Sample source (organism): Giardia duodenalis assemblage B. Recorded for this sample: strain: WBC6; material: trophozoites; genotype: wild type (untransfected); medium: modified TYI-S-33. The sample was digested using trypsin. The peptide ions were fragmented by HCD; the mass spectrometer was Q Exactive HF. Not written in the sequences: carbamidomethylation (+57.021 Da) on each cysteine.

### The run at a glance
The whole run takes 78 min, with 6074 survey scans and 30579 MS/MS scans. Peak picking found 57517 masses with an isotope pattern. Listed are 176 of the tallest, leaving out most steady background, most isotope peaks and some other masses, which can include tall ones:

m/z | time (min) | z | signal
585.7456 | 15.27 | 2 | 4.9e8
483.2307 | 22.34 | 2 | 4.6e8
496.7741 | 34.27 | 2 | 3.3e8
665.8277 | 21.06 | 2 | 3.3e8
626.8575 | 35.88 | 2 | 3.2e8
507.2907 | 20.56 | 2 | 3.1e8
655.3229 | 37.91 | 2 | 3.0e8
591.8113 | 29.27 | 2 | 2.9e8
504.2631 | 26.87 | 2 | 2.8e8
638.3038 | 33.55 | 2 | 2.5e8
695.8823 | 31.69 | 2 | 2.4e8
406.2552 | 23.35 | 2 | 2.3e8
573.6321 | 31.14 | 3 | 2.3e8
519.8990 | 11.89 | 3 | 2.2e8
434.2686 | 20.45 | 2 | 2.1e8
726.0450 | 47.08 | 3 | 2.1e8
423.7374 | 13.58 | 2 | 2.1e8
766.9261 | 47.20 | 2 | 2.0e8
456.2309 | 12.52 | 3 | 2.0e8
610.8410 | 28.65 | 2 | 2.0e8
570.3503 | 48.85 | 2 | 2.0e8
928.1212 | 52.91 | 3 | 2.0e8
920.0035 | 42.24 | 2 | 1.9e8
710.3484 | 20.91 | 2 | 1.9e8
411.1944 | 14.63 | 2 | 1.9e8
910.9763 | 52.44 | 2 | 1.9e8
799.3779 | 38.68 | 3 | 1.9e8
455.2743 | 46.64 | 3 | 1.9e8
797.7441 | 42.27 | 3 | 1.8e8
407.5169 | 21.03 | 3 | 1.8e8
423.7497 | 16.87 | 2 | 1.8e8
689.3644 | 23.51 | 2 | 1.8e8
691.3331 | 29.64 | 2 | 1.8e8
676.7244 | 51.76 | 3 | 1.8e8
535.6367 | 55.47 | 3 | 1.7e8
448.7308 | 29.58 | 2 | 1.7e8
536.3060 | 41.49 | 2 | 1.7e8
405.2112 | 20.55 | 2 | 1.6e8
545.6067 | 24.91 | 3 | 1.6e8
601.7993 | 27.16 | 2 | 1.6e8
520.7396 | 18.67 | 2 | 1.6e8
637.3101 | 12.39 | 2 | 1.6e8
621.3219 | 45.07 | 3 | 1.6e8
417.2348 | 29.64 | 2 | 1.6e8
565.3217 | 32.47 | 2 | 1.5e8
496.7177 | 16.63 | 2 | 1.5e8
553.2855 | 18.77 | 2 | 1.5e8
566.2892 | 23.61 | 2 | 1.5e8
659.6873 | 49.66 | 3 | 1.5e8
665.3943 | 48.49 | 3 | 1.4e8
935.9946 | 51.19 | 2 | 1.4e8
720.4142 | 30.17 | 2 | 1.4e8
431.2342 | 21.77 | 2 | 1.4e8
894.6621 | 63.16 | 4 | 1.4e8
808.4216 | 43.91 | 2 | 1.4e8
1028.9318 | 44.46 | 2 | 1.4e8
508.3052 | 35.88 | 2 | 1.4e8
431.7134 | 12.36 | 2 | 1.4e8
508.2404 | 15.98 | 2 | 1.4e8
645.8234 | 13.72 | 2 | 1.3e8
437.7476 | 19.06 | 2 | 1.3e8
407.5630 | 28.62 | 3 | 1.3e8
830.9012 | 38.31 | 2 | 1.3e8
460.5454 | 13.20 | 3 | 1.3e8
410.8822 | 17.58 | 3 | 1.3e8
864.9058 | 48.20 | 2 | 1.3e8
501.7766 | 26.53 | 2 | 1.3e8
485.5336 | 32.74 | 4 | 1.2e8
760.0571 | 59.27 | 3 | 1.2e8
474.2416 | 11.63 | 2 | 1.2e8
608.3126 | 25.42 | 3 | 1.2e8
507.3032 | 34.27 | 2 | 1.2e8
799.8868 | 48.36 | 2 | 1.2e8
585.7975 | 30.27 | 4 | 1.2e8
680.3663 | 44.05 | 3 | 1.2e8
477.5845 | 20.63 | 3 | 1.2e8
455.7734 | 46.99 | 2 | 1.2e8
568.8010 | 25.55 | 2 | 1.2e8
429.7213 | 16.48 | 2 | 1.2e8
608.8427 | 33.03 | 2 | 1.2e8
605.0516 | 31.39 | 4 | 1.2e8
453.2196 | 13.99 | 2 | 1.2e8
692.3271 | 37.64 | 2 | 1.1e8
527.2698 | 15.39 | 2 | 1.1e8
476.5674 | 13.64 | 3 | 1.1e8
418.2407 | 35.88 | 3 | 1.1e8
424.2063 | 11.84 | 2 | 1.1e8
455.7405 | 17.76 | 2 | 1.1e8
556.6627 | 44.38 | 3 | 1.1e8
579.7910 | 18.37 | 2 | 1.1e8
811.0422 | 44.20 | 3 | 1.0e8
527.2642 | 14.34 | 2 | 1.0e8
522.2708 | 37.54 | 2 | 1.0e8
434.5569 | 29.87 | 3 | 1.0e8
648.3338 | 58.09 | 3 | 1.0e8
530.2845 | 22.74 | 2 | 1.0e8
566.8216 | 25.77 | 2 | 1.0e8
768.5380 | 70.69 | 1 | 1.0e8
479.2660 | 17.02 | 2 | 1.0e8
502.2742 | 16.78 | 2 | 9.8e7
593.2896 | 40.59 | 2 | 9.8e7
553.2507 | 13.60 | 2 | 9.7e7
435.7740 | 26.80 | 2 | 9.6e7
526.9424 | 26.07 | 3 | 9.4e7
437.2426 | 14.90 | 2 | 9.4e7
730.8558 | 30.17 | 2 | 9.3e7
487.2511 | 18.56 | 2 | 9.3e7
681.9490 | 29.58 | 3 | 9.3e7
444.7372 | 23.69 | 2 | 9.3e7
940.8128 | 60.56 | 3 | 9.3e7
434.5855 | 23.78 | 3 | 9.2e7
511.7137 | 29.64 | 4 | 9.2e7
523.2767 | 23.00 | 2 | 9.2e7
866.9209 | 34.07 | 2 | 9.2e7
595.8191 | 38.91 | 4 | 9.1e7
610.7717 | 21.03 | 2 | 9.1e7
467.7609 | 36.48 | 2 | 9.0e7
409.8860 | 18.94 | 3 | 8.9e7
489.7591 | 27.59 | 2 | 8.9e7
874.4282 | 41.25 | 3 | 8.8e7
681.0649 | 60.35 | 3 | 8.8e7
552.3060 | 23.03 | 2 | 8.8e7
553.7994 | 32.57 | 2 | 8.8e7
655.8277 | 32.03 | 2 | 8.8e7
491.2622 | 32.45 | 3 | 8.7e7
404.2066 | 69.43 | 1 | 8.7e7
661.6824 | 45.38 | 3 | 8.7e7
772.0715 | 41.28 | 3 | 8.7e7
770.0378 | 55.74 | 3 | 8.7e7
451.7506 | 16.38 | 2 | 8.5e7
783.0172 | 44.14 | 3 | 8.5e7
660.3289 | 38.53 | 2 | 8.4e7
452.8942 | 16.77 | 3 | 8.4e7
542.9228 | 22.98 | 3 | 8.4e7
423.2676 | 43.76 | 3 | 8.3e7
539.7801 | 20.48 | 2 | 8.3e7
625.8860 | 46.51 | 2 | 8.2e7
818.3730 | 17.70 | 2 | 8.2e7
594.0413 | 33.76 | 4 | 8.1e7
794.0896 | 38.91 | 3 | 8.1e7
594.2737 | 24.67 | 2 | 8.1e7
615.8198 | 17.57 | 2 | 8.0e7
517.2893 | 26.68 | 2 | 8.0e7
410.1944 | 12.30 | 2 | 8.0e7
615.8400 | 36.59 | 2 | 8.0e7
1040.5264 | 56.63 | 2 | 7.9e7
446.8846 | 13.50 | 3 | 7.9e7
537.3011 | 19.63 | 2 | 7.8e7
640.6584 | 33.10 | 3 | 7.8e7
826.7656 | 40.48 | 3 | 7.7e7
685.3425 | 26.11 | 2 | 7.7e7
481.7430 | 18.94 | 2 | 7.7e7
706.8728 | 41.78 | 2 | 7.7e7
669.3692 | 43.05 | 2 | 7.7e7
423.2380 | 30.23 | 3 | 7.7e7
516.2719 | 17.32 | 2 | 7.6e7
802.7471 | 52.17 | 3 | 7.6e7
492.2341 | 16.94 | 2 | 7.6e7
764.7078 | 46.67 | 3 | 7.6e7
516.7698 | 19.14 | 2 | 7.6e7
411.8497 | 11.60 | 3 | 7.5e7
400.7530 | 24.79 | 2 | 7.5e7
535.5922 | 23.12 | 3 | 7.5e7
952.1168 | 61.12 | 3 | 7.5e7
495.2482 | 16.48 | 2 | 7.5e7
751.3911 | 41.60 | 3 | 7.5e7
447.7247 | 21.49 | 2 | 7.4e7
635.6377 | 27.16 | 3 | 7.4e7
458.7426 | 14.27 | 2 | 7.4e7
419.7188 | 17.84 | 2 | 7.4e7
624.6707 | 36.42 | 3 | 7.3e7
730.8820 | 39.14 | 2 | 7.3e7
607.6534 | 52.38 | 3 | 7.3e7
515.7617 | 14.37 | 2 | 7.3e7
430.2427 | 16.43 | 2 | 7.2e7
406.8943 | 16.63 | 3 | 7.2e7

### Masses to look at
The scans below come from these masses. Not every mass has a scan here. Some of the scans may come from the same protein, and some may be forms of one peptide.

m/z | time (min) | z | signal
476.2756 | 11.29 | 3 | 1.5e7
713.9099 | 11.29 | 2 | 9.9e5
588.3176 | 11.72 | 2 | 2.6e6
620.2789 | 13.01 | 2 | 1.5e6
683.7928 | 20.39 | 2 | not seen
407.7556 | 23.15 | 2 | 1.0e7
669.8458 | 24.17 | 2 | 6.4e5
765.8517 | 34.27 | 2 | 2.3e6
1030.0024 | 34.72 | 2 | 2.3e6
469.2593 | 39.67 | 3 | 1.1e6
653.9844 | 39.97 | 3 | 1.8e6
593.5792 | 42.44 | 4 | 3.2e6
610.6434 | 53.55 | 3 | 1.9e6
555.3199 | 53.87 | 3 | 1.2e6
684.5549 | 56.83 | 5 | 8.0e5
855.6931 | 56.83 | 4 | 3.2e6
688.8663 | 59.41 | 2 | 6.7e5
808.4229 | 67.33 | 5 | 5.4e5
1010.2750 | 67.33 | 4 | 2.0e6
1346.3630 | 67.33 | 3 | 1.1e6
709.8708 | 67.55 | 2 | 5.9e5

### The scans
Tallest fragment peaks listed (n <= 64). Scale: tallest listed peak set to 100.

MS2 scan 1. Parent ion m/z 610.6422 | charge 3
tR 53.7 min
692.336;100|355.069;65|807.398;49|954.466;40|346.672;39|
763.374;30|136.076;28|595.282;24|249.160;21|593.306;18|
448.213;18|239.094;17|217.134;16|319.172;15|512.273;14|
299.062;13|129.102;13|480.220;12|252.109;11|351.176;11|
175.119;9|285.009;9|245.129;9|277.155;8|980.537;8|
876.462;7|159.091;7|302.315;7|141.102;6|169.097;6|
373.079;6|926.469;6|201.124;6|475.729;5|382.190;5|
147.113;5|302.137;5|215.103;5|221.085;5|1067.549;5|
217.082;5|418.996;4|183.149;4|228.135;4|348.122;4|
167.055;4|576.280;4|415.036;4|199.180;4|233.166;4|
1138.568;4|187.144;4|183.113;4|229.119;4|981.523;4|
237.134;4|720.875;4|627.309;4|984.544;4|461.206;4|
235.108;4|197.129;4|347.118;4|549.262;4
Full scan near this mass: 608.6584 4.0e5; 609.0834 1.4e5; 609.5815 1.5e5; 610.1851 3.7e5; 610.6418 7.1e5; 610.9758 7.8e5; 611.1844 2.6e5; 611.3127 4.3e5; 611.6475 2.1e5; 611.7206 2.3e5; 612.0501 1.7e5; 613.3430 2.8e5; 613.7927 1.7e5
Peak labels: 175.119 y1, 319.172 y3, 448.213 y4, 595.282 y5, 692.336 y6, 346.672 y6^2+, 763.374 y7, 382.190 y7^2+, 876.462 y8, 252.109 b2, 351.176 b3, 480.220 b4, 593.306 b5, 807.398 b7, 954.466 b8, 1067.549 b9, 576.280 b5-NH3, 926.469 a8, 141.102 int(AP-CO), 169.097 int(AP), 201.124 int(VE-CO), 215.103 int(VD), 217.082 int(ES), 217.134 int(PF-CO), 229.119 int(VE), 237.134 int(HV), 245.129 int(PF), 461.206 int(PFES)
Candidate: NHVEIVDFLAPFESGR, 0.99
Protein: Kinase/ NEK (QR46_0878, A0A132NYC6)

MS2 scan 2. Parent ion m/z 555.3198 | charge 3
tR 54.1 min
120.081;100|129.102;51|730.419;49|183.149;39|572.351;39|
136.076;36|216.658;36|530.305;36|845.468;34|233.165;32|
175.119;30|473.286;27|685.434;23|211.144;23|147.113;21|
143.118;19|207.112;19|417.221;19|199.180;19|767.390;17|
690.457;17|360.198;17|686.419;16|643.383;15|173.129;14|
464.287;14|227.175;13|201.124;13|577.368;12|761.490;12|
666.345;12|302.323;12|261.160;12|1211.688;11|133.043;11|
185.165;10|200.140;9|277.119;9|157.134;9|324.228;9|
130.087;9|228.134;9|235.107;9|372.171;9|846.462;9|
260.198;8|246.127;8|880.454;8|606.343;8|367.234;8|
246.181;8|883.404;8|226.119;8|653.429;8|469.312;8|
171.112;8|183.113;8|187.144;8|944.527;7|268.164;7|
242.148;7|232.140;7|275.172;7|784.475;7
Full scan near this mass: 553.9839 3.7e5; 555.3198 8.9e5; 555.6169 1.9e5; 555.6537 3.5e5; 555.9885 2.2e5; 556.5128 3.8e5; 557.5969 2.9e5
Peak labels: 147.113 y1, 275.172 y3, 666.345 y6, 767.390 y7, 469.312 b4, 653.429 b6, 784.475 b7, 129.102 y1-H2O, 130.087 y1-NH3, 200.140 y2-H2O, 201.124 y2-NH3, 120.081 b2-H2O^2+, 242.148 int(LGA), 136.076 immonium Y
Candidate: KQVIIAMLTDYLGAK, 0.95
Protein: Kinase/ NEK (QR46_0878, A0A132NYC6)
Likely also present: FLTSQGPATALLFAVK [z=3] - 246.181 y2, 261.160 b2, 464.287 y4, 577.368 y5, 690.457 y6, 761.490 y7

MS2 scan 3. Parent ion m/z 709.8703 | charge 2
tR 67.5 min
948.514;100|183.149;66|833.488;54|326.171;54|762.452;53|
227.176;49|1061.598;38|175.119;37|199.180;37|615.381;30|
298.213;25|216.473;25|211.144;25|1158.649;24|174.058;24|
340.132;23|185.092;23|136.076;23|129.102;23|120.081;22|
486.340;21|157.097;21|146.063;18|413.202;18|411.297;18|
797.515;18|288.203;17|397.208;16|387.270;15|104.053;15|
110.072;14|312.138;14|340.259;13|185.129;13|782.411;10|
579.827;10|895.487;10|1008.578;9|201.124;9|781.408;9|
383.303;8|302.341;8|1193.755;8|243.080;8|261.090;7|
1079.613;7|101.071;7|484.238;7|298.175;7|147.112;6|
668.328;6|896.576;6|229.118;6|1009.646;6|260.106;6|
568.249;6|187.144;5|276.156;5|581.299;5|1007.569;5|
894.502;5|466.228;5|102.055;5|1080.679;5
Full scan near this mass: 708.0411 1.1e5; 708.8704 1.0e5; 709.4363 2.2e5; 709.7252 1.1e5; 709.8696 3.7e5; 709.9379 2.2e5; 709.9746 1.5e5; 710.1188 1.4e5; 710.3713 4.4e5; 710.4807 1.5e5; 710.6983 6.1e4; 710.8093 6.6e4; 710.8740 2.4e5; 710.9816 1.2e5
Peak labels: 175.119 y1, 288.203 y2, 387.270 y3, 486.340 y4, 615.381 y5, 762.452 y6, 833.488 y7, 948.514 y8, 1061.598 y9, 1158.649 y10, 579.827 y10^2+, 174.058 b1, 261.090 b2, 243.080 b2-H2O, 340.132 b3-H2O, 568.249 b5-H2O, 146.063 a1, 157.097 int(SP-CO), 183.149 int(PL-CO), 185.092 int(SP), 201.124 int(LD-CO), 211.144 int(PL), 229.118 int(LD), 298.175 int(SPL), 326.171 int(PLD), 397.208 int(PLDA), 413.202 int(SPLD), 102.055 immonium E, 104.053 immonium M, 120.081 immonium F
Candidate: [Acetyl]-MSPLDAFEVVLR, 0.99
Likely also present: LLLALILSSAFEK [z=2] - 147.112 y1, 227.176 b2, 276.156 y2, 340.259 b3, 411.297 b4, 668.328 y6, 781.408 y7

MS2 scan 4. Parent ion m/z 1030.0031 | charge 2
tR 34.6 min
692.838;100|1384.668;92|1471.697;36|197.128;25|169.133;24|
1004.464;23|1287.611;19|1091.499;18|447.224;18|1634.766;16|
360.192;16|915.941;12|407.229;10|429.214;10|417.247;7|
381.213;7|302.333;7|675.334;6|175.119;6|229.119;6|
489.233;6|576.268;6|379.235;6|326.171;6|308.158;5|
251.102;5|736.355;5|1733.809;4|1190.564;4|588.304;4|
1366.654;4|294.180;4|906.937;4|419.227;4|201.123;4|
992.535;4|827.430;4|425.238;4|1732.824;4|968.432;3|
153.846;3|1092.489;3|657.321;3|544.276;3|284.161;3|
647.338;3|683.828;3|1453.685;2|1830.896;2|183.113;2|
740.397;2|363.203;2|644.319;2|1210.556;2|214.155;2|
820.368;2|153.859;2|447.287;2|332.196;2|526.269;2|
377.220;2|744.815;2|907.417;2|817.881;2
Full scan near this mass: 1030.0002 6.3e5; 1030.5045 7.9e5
Peak labels: 175.119 y1, 417.247 y3, 820.368 y8, 907.417 y9, 1004.464 y10, 1091.499 y11, 1190.564 y12, 1287.611 y13, 644.319 y13^2+, 1384.668 y14, 692.838 y14^2+, 1471.697 y15, 736.355 y15^2+, 1634.766 y16, 817.881 y16^2+, 1733.809 y17, 1830.896 y18, 915.941 y18^2+, 229.119 b2, 326.171 b3, 425.238 b4, 588.304 b5, 675.334 b6, 1366.654 y14-H2O, 683.828 y14-H2O^2+, 1453.685 y15-H2O, 906.937 y18-H2O^2+, 308.158 b3-H2O, 407.229 b4-H2O, 657.321 b6-H2O, 201.123 a2, 647.338 a6, 169.133 int(VP-CO), 197.128 int(VP), 251.102 int(YS), 284.161 int(PVS), 294.180 int(PPV), 360.192 int(PVY), 381.213 int(SPPV), 447.224 int(PVYS), 544.276 int(PVYSP)
Candidate: EVPVYSPPVSPSSGGSDLER, 0.99

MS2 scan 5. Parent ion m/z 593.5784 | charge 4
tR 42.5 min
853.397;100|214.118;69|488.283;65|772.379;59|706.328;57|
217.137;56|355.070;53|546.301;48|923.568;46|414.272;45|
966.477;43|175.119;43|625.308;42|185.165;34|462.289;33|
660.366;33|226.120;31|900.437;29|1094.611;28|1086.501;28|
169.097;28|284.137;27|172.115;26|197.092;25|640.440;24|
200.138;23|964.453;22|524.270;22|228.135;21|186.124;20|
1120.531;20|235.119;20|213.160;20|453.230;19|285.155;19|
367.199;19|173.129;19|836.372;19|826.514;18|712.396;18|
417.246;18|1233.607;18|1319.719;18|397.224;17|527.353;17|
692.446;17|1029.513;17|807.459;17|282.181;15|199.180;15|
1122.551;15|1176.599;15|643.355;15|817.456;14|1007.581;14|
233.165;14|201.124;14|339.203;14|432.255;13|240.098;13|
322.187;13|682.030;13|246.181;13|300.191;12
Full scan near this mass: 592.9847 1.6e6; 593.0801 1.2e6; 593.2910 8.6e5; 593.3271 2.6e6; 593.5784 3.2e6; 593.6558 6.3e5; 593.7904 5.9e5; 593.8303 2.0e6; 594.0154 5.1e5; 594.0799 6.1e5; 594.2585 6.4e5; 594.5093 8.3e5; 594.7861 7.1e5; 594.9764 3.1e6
Peak labels: 175.119 y1, 692.446 y5, 807.459 y6, 1007.581 y8, 1094.611 y9, 1319.719 y11, 660.366 y11^2+, 643.355 y17^3+, 217.137 a2
Candidate: MLTPHSAIVTPQSSLDKYILR via the M+1 peak, 0.80
Protein: Kinase/ NEK (QR46_0878, A0A132NYC6), if the peptide is right

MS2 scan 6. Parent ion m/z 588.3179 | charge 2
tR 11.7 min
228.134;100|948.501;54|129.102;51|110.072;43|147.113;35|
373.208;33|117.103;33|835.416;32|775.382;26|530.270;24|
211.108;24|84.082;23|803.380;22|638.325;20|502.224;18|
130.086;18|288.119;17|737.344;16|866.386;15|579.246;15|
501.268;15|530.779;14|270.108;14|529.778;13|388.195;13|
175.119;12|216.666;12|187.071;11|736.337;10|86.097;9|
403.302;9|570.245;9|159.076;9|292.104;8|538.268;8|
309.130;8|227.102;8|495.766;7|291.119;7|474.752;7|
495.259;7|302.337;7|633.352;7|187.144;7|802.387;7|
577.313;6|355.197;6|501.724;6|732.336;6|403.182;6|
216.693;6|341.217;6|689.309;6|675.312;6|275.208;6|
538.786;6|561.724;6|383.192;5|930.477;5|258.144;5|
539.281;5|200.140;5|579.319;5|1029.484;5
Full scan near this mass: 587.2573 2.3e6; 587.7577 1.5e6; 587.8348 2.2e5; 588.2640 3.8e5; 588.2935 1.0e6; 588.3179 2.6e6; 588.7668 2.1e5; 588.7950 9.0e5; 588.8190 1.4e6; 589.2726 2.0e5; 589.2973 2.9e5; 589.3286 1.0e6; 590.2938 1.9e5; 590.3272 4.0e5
Peak labels: 147.113 y1, 275.208 y2, 403.302 y3, 633.352 y5, 835.416 y7, 948.501 y8, 474.752 y8^2+, 538.786 y9^2+, 228.134 b2, 341.217 b3, 129.102 y1-H2O, 130.086 y1-NH3, 529.778 y9-H2O^2+, 530.270 y9-NH3^2+, 211.108 b2-NH3, 200.140 a2, 84.082 immonium K-NH3, 86.097 immonium L/I
Candidate: VQISDDDKKK, 0.99

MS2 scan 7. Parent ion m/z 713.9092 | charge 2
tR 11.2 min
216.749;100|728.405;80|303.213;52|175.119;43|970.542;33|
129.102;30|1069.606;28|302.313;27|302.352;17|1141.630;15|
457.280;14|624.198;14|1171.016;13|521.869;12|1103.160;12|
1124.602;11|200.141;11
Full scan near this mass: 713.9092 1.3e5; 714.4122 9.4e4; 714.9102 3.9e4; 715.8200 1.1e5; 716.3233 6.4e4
Peak labels: 175.119 y1, 303.213 y2, 728.405 y6, 970.542 y8, 1069.606 y9, 200.141 b2, 457.280 b5, 1124.602 b11
Candidate: KASAVNKPAQEKR, 0.99

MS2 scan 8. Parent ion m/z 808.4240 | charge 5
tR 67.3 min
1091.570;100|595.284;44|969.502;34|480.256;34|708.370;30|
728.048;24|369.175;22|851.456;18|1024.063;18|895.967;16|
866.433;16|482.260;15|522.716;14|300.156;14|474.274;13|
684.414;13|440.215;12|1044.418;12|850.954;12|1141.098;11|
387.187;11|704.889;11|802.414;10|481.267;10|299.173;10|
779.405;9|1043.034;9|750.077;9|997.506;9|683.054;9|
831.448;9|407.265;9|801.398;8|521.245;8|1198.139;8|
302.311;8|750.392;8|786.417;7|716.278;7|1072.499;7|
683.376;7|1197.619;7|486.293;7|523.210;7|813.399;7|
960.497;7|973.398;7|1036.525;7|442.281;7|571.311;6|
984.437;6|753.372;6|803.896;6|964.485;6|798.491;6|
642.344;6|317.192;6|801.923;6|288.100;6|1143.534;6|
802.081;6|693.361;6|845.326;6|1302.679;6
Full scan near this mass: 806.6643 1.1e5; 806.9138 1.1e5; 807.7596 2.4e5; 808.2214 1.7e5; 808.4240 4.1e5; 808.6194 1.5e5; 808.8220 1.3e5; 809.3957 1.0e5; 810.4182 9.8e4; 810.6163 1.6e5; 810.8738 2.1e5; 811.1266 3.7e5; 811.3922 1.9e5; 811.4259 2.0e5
Peak labels: 317.192 y3, 480.256 y4, 595.284 y5, 708.370 y6, 779.405 y7, 866.433 y8, 1036.525 y10, 831.448 y16^2+, 895.967 y17^2+, 969.502 y18^2+, 1043.034 y19^2+, 1091.570 y20^2+, 728.048 y20^3+, 1141.098 y21^2+, 300.156 b3, 387.187 b4, 571.311 b6, 642.344 b7, 481.267 y9-H2O^2+, 960.497 y18-H2O^2+, 369.175 b4-H2O, 482.260 b5-H2O, 753.372 b8-H2O, 299.173 int(NAL)
Candidate: DALSLAAEAGNLETTNALVPFFELARPSTGLSALDYAAR via the M+2 peak, 0.80

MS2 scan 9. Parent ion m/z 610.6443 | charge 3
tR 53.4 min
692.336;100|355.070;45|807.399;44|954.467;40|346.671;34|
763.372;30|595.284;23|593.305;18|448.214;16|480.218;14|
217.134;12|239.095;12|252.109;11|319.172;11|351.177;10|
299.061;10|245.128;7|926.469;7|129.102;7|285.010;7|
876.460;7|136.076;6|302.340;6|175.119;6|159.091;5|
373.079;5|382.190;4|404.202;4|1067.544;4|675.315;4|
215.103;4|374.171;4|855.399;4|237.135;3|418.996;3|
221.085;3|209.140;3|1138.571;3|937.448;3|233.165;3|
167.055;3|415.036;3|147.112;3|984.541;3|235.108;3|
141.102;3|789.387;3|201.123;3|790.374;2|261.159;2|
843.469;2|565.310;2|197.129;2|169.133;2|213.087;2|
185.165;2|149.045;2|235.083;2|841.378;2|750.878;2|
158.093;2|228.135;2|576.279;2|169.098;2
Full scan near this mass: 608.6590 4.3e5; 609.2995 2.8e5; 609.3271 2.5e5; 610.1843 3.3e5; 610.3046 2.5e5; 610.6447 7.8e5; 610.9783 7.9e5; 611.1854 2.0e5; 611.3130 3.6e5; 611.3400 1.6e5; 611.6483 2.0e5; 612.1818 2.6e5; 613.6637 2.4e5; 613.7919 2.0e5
Same precursor as scan 1 and at about the same time. Recurring here: scan 1's y3, y4, y5, y6, y6^2+, y7, y7^2+ and y8.
Peak labels: 175.119 y1, 319.172 y3, 448.214 y4, 595.284 y5, 692.336 y6, 346.671 y6^2+, 763.372 y7, 382.190 y7^2+, 876.460 y8, 252.109 b2, 351.177 b3, 480.218 b4, 593.305 b5, 807.399 b7, 404.202 b7^2+, 954.467 b8, 1067.544 b9, 158.093 y1-NH3, 675.315 y6-NH3, 235.083 b2-NH3, 576.279 b5-NH3, 789.387 b7-H2O, 790.374 b7-NH3, 937.448 b8-NH3, 565.310 a5, 926.469 a8, 141.102 int(AP-CO), 169.098 int(AP), 209.140 int(HV-CO), 215.103 int(VD), 217.134 int(PF-CO), 233.165 int(FL-CO), 237.135 int(HV), 245.128 int(PF), 261.159 int(FL), 374.171 int(PFE)
Candidate: NHVEIVDFLAPFESGR, 0.99
Protein: Kinase/ NEK (QR46_0878, A0A132NYC6)

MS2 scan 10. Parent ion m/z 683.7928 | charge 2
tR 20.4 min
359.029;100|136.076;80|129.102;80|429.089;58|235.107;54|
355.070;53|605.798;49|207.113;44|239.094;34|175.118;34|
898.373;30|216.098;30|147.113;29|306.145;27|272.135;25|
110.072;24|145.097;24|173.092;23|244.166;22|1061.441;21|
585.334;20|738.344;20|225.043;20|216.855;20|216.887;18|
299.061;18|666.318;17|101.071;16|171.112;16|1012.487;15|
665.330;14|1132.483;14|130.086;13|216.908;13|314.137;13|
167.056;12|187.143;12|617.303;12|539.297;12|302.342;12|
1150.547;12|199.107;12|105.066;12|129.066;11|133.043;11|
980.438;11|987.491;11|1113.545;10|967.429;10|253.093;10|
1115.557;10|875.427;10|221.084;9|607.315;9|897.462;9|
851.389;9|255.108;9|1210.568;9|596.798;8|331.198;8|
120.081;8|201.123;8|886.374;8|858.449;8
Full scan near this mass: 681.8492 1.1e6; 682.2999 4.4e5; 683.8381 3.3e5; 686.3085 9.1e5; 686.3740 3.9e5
Peak labels: 147.113 y1, 738.344 y7, 898.373 y8, 1061.441 y9, 1132.483 y10, 235.107 b2, 306.145 b3, 129.102 y1-H2O, 130.086 y1-NH3, 207.113 a2, 133.043 immonium C(cam), 136.076 immonium Y
Candidate: YAAYCMSNSATK, 0.99
Protein: Uncharacterized protein (QR46_1105, A0A132NXV3)

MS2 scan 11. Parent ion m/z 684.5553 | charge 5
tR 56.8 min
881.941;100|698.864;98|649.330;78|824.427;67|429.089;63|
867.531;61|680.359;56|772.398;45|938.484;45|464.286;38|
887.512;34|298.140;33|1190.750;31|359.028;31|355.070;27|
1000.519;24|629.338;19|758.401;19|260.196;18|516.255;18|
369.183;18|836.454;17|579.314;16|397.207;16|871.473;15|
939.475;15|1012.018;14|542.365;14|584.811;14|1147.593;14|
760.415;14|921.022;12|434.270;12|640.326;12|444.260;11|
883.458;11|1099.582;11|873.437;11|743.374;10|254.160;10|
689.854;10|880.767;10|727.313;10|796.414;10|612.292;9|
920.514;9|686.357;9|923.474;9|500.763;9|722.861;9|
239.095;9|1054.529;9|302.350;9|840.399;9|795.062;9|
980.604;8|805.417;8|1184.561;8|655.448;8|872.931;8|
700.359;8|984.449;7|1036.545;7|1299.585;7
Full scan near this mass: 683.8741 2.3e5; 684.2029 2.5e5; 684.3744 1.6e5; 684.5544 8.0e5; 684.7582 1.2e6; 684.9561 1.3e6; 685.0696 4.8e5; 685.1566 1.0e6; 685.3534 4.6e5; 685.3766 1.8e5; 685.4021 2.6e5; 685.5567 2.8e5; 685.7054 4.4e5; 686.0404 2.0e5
Peak labels: 260.196 y2, 464.286 y4, 579.314 y5, 680.359 y6, 836.454 y8, 923.474 y9, 824.427 y15^2+, 881.941 y16^2+, 938.484 y17^2+, 1012.018 y18^2+, 254.160 b2, 369.183 b3, 516.255 b4, 629.338 b5, 686.357 b6, 743.374 b7, 871.473 b8, 1000.519 b9, 500.763 b9^2+, 584.811 b11^2+, 649.330 b12^2+, 698.864 b13^2+, 772.398 b14^2+, 795.062 b21^3+, 880.767 b24^3+, 872.931 y16-H2O^2+, 873.437 y16-NH3^2+, 640.326 b12-H2O^2+, 689.854 b13-H2O^2+, 298.140 int(EPA), 397.207 int(PAEV)
Candidate: RPDFLGGKEPAEVFIDGWRPDLSGVTDGFIK, 0.99

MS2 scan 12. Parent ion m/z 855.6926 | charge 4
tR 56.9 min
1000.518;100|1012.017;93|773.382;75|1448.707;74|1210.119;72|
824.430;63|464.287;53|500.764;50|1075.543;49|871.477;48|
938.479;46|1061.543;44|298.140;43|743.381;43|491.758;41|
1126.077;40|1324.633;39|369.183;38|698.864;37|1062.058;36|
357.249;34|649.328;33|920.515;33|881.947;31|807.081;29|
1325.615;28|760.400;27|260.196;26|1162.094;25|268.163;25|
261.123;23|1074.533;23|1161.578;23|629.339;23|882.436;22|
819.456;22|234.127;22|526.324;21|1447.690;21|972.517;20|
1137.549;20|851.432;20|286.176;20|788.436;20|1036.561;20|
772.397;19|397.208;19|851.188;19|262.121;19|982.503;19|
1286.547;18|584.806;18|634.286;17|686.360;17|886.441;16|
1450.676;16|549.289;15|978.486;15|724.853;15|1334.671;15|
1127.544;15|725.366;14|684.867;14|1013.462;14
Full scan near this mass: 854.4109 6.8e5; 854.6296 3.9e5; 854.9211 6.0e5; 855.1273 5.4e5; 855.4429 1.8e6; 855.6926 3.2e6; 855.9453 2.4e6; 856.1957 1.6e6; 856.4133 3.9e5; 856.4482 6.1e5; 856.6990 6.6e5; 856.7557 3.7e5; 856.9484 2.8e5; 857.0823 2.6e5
Peak labels: 260.196 y2, 464.287 y4, 1036.561 y10, 824.430 y15^2+, 881.947 y16^2+, 938.479 y17^2+, 1012.017 y18^2+, 1061.543 y19^2+, 1126.077 y20^2+, 1161.578 y21^2+, 1210.119 y22^2+, 807.081 y22^3+, 369.183 b3, 629.339 b5, 686.360 b6, 743.381 b7, 871.477 b8, 1000.518 b9, 500.764 b9^2+, 549.289 b10^2+, 584.806 b11^2+, 649.328 b12^2+, 698.864 b13^2+, 772.397 b14^2+, 886.441 b16^2+, 725.366 b7-H2O, 982.503 b9-H2O, 491.758 b9-H2O^2+, 972.517 a9, 851.188 parent-NH3^4+, 298.140 int(EPA), 397.208 int(PAEV), 851.432 parent-NH3^4+ 13C
Candidate: RPDFLGGKEPAEVFIDGWRPDLSGVTDGFIK via the M+1 peak, 0.99

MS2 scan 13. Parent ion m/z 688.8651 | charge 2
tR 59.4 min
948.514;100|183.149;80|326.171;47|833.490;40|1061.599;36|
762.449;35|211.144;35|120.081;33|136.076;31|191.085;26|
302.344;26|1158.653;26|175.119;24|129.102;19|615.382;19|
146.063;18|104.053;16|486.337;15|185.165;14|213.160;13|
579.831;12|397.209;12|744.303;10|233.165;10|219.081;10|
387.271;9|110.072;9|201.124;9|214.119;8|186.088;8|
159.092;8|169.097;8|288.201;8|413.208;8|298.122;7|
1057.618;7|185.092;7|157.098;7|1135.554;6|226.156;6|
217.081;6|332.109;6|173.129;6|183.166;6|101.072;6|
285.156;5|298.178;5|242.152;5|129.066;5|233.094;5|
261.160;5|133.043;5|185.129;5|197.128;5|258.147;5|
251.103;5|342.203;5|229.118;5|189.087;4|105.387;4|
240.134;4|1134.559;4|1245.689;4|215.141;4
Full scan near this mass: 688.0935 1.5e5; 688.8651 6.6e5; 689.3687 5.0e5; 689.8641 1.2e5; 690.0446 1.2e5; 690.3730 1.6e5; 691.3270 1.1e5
Compared with scan 3, the neutral mass is about 42.01 Da lighter. The peaks in common include scan 3's y4, y5, y6, y7, y8, y9, y10 and y10^2+. Moved by the same mass: scan 3's b2 to 219.081.
Peak labels: 175.119 y1, 288.201 y2, 387.271 y3, 486.337 y4, 615.382 y5, 762.449 y6, 833.490 y7, 948.514 y8, 1061.599 y9, 1158.653 y10, 579.831 y10^2+, 1245.689 y11, 219.081 b2, 298.122 b3-H2O, 191.085 a2, 157.098 int(SP-CO), 183.149 int(PL-CO), 185.092 int(SP), 185.165 int(VL-CO), 201.124 int(LD-CO), 211.144 int(PL), 213.160 int(VL), 229.118 int(LD), 298.178 int(SPL), 326.171 int(PLD), 397.209 int(PLDA), 104.053 immonium M, 120.081 immonium F
Candidate: MSPLDAFEVVLR, 0.99

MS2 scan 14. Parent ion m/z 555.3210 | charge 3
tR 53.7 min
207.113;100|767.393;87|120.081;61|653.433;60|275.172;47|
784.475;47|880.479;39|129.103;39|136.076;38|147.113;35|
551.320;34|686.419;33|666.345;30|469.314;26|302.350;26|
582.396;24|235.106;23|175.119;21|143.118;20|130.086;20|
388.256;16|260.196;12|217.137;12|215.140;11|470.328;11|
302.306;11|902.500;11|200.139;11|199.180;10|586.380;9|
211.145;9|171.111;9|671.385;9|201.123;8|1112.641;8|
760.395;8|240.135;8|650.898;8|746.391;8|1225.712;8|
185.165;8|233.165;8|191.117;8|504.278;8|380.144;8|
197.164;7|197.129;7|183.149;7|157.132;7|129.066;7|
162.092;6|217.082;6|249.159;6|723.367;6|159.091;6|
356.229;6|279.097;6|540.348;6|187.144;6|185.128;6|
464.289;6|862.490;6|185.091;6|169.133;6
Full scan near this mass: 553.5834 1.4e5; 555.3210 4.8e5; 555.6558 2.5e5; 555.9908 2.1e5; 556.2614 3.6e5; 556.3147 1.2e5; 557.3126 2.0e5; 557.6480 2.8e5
Same precursor as scan 2 and at about the same time. Shared peaks include scan 2's b4, b6, b7, y1, y3, y6 and y7.
Peak labels: 147.113 y1, 275.172 y3, 388.256 y4, 551.320 y5, 666.345 y6, 767.393 y7, 880.479 y8, 356.229 b3, 469.314 b4, 582.396 b5, 653.433 b6, 784.475 b7, 129.103 y1-H2O, 130.086 y1-NH3, 200.139 y2-H2O, 201.123 y2-NH3, 240.135 b2-NH3, 120.081 b2-H2O^2+, 129.066 int(GA), 143.118 int(LG-CO), 157.132 int(IA-CO), 171.111 int(LG), 185.128 int(IA), 187.144 int(LT-CO), 197.129 int(LT-H2O), 215.140 int(LT), 217.082 int(TD), 279.097 int(DY), 380.144 int(TDY), 136.076 immonium Y
Candidate: KQVIIAMLTDYLGAK, 0.99
Protein: Kinase/ NEK (QR46_0878, A0A132NYC6)

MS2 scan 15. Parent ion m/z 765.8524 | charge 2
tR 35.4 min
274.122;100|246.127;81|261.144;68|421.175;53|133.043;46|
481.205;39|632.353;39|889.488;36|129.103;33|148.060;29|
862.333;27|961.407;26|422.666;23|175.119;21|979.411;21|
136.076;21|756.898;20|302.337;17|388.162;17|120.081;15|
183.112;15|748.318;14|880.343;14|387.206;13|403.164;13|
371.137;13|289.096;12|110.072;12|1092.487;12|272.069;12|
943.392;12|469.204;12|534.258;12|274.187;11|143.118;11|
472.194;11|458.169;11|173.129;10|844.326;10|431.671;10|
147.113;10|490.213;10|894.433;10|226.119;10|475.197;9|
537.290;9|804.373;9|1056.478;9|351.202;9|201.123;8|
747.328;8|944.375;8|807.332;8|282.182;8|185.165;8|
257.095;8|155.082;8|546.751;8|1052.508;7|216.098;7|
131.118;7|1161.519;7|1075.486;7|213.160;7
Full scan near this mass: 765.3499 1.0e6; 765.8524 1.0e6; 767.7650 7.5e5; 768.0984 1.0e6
Peak labels: 175.119 y1, 894.433 y8, 421.175 b4, 546.751 y10-H2O^2+, 403.164 b4-H2O, 120.081 immonium F
Candidate: EFGSTDAFAFEPGR, 0.15; else FCTGALRGTSCSGR via the M+1 peak, 0.10

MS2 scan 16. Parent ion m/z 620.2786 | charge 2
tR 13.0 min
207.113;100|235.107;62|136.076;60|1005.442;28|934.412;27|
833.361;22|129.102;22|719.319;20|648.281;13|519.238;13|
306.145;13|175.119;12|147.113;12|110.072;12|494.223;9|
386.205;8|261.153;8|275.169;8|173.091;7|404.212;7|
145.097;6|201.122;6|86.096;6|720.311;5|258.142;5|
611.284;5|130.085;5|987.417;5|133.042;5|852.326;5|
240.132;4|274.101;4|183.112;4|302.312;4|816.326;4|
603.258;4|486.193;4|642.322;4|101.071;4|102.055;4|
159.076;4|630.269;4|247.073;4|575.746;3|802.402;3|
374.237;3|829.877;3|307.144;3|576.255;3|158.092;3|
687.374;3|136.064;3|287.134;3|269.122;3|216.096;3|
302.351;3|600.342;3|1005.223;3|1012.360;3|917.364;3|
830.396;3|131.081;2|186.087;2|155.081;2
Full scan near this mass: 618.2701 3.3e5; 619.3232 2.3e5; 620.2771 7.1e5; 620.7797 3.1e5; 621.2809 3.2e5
Peak labels: 147.113 y1, 275.169 y2, 404.212 y3, 519.238 y4, 648.281 y5, 719.319 y6, 833.361 y7, 934.412 y8, 1005.442 y9, 235.107 b2, 306.145 b3, 129.102 y1-H2O, 130.085 y1-NH3, 258.142 y2-NH3, 386.205 y3-H2O, 630.269 y5-H2O, 816.326 y7-NH3, 494.223 y9-H2O^2+, 575.746 y10-H2O^2+, 576.255 y10-NH3^2+, 207.113 a2, 145.097 int(AT-CO), 155.081 int(AT-H2O), 158.092 int(NA-CO), 173.091 int(AT), 186.087 int(NA), 216.096 int(TN), 269.122 int(ATN-H2O), 287.134 int(ATN), 101.071 immonium Q, 102.055 immonium E, 136.076 immonium Y
Candidate: AYATNAEDEQK, 0.99

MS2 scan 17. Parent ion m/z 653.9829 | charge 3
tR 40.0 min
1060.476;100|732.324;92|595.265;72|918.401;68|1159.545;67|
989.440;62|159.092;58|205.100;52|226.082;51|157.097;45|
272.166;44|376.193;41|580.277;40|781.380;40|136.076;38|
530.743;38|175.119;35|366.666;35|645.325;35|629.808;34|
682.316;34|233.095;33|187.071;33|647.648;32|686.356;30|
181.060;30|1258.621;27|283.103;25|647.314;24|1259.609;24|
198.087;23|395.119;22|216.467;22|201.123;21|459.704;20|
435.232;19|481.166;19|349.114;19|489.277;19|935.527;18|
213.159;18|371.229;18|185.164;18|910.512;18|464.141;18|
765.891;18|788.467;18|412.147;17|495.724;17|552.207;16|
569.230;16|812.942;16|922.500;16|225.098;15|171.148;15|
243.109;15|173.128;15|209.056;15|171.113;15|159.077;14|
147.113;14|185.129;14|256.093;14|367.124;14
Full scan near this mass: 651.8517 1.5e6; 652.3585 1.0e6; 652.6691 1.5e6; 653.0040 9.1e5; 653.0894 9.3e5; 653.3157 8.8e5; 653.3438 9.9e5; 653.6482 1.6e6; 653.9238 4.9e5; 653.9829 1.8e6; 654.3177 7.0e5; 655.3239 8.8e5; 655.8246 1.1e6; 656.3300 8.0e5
Peak labels: 175.119 y1, 435.232 y3, 595.265 y4, 732.324 y5, 366.666 y5^2+, 918.401 y6, 459.704 y6^2+, 989.440 y7, 1060.476 y8, 530.743 y8^2+, 1159.545 y9, 580.277 y9^2+, 1258.621 y10, 629.808 y10^2+, 686.356 y11^2+, 243.109 b2, 225.098 b2-H2O, 226.082 b2-NH3, 283.103 b3-NH3, 412.147 b4-NH3, 569.230 b6-H2O, 682.316 b7-H2O, 781.380 b8-H2O, 647.314 parent-H2O^3+, 159.077 int(SA), 171.113 int(VA), 185.129 int(AL), 185.164 int(LV-CO), 187.071 int(GE), 213.159 int(LV), 371.229 int(SALV), 136.076 immonium Y, 159.092 immonium W, 647.648 parent-H2O^3+ 13C
Candidate: QNGESALVVAAWHCYPR via the M+2 peak, 0.99
Protein: Kinase/ NEK (QR46_0878, A0A132NYC6)

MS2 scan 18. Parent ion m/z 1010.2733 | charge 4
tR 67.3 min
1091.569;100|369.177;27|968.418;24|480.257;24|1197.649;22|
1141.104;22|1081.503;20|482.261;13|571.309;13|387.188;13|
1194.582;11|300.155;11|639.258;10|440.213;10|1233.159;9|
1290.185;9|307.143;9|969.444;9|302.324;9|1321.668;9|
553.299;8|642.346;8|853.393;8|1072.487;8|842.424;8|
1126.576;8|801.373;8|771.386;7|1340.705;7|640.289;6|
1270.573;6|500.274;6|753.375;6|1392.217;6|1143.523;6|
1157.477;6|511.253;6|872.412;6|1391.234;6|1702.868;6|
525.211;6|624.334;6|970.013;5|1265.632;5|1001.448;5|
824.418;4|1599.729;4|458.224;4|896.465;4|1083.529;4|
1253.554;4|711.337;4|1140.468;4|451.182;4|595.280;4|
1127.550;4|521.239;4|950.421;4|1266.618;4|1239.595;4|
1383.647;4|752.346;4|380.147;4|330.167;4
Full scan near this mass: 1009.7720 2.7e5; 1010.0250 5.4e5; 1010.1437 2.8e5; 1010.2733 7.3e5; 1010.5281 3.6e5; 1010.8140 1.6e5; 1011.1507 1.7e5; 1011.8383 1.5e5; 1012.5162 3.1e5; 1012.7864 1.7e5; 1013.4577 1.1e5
Peak labels: 480.257 y4, 595.280 y5, 1321.668 y13, 1091.569 y20^2+, 1141.104 y21^2+, 1197.649 y22^2+, 1233.159 y23^2+, 1290.185 y24^2+, 1340.705 y25^2+, 1391.234 y26^2+, 300.155 b3, 387.188 b4, 500.274 b5, 571.309 b6, 642.346 b7, 771.386 b8, 842.424 b9, 1126.576 b12, 369.177 b4-H2O, 482.261 b5-H2O, 553.299 b6-H2O, 624.334 b7-H2O, 753.375 b8-H2O, 824.418 b9-H2O, 458.224 int(NLET), 521.239 int(PFFE)
Candidate: DALSLAAEAGNLETTNALVPFFELARPSTGLSALDYAAR via the M+2 peak, 0.90

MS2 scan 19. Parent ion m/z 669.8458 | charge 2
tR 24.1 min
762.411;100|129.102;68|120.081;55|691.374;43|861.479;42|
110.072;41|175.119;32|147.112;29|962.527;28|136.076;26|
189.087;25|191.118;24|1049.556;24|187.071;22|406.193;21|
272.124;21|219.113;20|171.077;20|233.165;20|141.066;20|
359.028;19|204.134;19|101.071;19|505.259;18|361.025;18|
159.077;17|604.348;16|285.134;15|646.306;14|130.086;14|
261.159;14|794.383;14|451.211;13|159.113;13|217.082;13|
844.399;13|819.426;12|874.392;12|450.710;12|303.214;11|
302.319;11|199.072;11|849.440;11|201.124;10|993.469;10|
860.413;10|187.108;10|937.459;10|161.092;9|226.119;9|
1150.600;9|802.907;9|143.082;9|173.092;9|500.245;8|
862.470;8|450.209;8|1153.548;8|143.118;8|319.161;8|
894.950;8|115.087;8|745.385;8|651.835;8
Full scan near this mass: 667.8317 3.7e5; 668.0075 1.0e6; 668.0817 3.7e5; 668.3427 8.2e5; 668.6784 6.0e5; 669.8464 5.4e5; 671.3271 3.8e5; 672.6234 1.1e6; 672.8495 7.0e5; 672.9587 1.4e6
Peak labels: 175.119 y1, 604.348 y6, 691.374 y7, 762.411 y8, 861.479 y9, 962.527 y10, 1049.556 y11, 1150.600 y12, 189.087 b2, 745.385 y8-NH3, 171.077 b2-H2O, 272.124 b3-H2O, 161.092 a2
Candidate: TSTSTVASSLAASR, 0.99

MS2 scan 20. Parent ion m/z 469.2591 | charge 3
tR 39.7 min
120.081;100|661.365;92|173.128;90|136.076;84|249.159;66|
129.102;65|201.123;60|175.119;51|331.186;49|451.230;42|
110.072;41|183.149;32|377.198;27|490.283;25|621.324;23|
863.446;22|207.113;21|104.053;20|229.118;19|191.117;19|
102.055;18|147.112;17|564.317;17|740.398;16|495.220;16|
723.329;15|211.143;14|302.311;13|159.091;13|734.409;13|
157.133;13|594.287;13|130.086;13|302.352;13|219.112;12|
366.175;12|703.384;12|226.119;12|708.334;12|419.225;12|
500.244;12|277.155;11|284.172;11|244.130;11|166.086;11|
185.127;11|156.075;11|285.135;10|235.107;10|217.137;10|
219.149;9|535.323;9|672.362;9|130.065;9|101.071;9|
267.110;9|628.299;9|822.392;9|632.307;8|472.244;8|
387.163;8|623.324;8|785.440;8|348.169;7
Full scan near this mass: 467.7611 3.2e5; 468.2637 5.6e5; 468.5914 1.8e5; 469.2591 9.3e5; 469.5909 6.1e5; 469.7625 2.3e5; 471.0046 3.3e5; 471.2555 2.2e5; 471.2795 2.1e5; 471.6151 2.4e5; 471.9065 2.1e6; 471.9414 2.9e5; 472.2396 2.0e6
Peak labels: 175.119 y1, 377.198 y3, 490.283 y4, 621.324 y5, 734.409 y6, 863.446 y7, 201.123 b2, 672.362 b6, 785.440 b7, 173.128 a2, 703.384 parent^2+, 472.244 int(VDKE), 102.055 immonium E, 104.053 immonium M
Candidate: SLVDKEIMIMAR, 0.90

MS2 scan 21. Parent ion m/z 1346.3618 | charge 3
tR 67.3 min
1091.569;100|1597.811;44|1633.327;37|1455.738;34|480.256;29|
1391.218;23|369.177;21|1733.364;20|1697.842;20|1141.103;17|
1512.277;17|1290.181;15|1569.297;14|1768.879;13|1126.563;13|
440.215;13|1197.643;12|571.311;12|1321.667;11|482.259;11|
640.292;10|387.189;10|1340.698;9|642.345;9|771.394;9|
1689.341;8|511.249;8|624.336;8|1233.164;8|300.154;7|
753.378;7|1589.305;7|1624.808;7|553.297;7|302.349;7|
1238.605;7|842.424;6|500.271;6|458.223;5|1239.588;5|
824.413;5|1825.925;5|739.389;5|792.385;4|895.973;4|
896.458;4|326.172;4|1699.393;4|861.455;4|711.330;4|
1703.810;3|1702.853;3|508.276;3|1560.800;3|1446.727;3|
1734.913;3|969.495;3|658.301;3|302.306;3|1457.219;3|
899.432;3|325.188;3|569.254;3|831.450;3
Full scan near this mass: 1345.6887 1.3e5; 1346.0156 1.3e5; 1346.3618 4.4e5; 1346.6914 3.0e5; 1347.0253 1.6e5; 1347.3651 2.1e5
Peak labels: 480.256 y4, 1321.667 y13, 739.389 y14^2+, 831.450 y16^2+, 895.973 y17^2+, 969.495 y18^2+, 1091.569 y20^2+, 1141.103 y21^2+, 1197.643 y22^2+, 1233.164 y23^2+, 1290.181 y24^2+, 1340.698 y25^2+, 1391.218 y26^2+, 1455.738 y27^2+, 1512.277 y28^2+, 1569.297 y29^2+, 1597.811 y30^2+, 1633.327 y31^2+, 1697.842 y32^2+, 1733.364 y33^2+, 1768.879 y34^2+, 300.154 b3, 387.189 b4, 500.271 b5, 571.311 b6, 642.345 b7, 771.394 b8, 842.424 b9, 899.432 b10, 1126.563 b12, 1446.727 y27-H2O^2+, 1560.800 y29-NH3^2+, 1589.305 y30-NH3^2+, 1689.341 y32-NH3^2+, 369.177 b4-H2O, 482.259 b5-H2O, 553.297 b6-H2O, 624.336 b7-H2O, 753.378 b8-H2O, 824.413 b9-H2O, 1238.605 b13-NH3, 1624.808 b17-H2O, 458.223 int(NLET)
Candidate: DALSLAAEAGNLETTNALVPFFELARPSTGLSALDYAAR via the M+1 peak, 0.99

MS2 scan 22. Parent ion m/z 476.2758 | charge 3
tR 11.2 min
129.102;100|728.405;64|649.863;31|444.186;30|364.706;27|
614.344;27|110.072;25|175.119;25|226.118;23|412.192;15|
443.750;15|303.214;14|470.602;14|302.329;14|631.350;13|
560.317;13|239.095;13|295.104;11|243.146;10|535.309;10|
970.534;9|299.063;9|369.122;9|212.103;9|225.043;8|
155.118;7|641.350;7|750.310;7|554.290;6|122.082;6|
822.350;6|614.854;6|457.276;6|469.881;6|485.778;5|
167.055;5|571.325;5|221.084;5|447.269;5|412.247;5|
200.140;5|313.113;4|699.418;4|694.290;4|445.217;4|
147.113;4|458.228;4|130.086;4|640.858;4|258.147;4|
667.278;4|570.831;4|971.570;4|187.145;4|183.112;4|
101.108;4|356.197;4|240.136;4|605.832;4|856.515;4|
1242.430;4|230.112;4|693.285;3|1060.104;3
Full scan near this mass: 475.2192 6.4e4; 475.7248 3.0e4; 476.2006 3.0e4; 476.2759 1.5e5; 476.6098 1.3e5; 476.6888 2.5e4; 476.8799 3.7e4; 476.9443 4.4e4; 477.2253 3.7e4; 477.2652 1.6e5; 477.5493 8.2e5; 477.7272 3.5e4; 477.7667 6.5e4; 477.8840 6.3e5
The same neutral mass as scan 7, at another charge and at about the same time. Recurring here: scan 7's b2, b5, y1, y2, y6 and y8.
Peak labels: 175.119 y1, 303.214 y2, 560.317 y4, 631.350 y5, 728.405 y6, 364.706 y6^2+, 970.534 y8, 485.778 y8^2+, 535.309 y9^2+, 570.831 y10^2+, 614.344 y11^2+, 649.863 y12^2+, 200.140 b2, 457.276 b5, 571.325 b6, 699.418 b7, 356.197 y6-NH3^2+, 605.832 y11-NH3^2+, 640.858 y12-H2O^2+, 641.350 y12-NH3^2+, 183.112 b2-NH3, 554.290 b6-NH3, 101.108 a1, 470.602 parent-NH3^3+, 212.103 int(ASA-H2O), 230.112 int(ASA), 240.136 int(EK-H2O), 243.146 int(NK), 258.147 int(EK)
Candidate: KASAVNKPAQEKR, 0.99

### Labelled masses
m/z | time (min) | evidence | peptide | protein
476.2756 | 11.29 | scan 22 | KASAVNKPAQEKR | -
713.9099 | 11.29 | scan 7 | KASAVNKPAQEKR | -
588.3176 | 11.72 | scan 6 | VQISDDDKKK | -
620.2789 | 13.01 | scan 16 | AYATNAEDEQK | -
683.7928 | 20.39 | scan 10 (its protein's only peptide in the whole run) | YAAYCMSNSATK | Uncharacterized protein (A0A132NXV3) (rests on one peptide)
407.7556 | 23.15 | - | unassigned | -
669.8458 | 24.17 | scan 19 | TSTSTVASSLAASR | -
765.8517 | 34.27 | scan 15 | EFGSTDAFAFEPGR (only a guess) | -
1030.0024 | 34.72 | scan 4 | EVPVYSPPVSPSSGGSDLER | -
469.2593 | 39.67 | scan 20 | SLVDKEIMIMAR | -
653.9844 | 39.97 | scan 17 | QNGESALVVAAWHCYPR via the M+2 peak | Kinase/ NEK (A0A132NYC6)
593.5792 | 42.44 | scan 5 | MLTPHSAIVTPQSSLDKYILR via the M+1 peak (uncertain) | Kinase/ NEK (A0A132NYC6), if the peptide is right
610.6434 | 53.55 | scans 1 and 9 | NHVEIVDFLAPFESGR | Kinase/ NEK (A0A132NYC6)
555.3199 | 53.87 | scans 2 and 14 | KQVIIAMLTDYLGAK | Kinase/ NEK (A0A132NYC6)
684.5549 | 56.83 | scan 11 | RPDFLGGKEPAEVFIDGWRPDLSGVTDGFIK | -
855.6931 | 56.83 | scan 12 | RPDFLGGKEPAEVFIDGWRPDLSGVTDGFIK via the M+1 peak | -
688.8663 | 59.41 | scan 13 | MSPLDAFEVVLR | -
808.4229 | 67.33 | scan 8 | DALSLAAEAGNLETTNALVPFFELARPSTGLSALDYAAR via the M+2 peak (uncertain) | -
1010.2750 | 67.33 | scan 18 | DALSLAAEAGNLETTNALVPFFELARPSTGLSALDYAAR via the M+2 peak | -
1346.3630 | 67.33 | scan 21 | DALSLAAEAGNLETTNALVPFFELARPSTGLSALDYAAR via the M+1 peak | -
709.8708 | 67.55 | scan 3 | [Acetyl]-MSPLDAFEVVLR | -

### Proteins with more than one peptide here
- Scans 1, 2, 9, 14 and 17: 3 peptides of Kinase/ NEK (QR46_0878, A0A132NYC6). These scans cover residues 424-439, 442-458 and 491-505 of its 536 residues. Scan 5 may belong here too.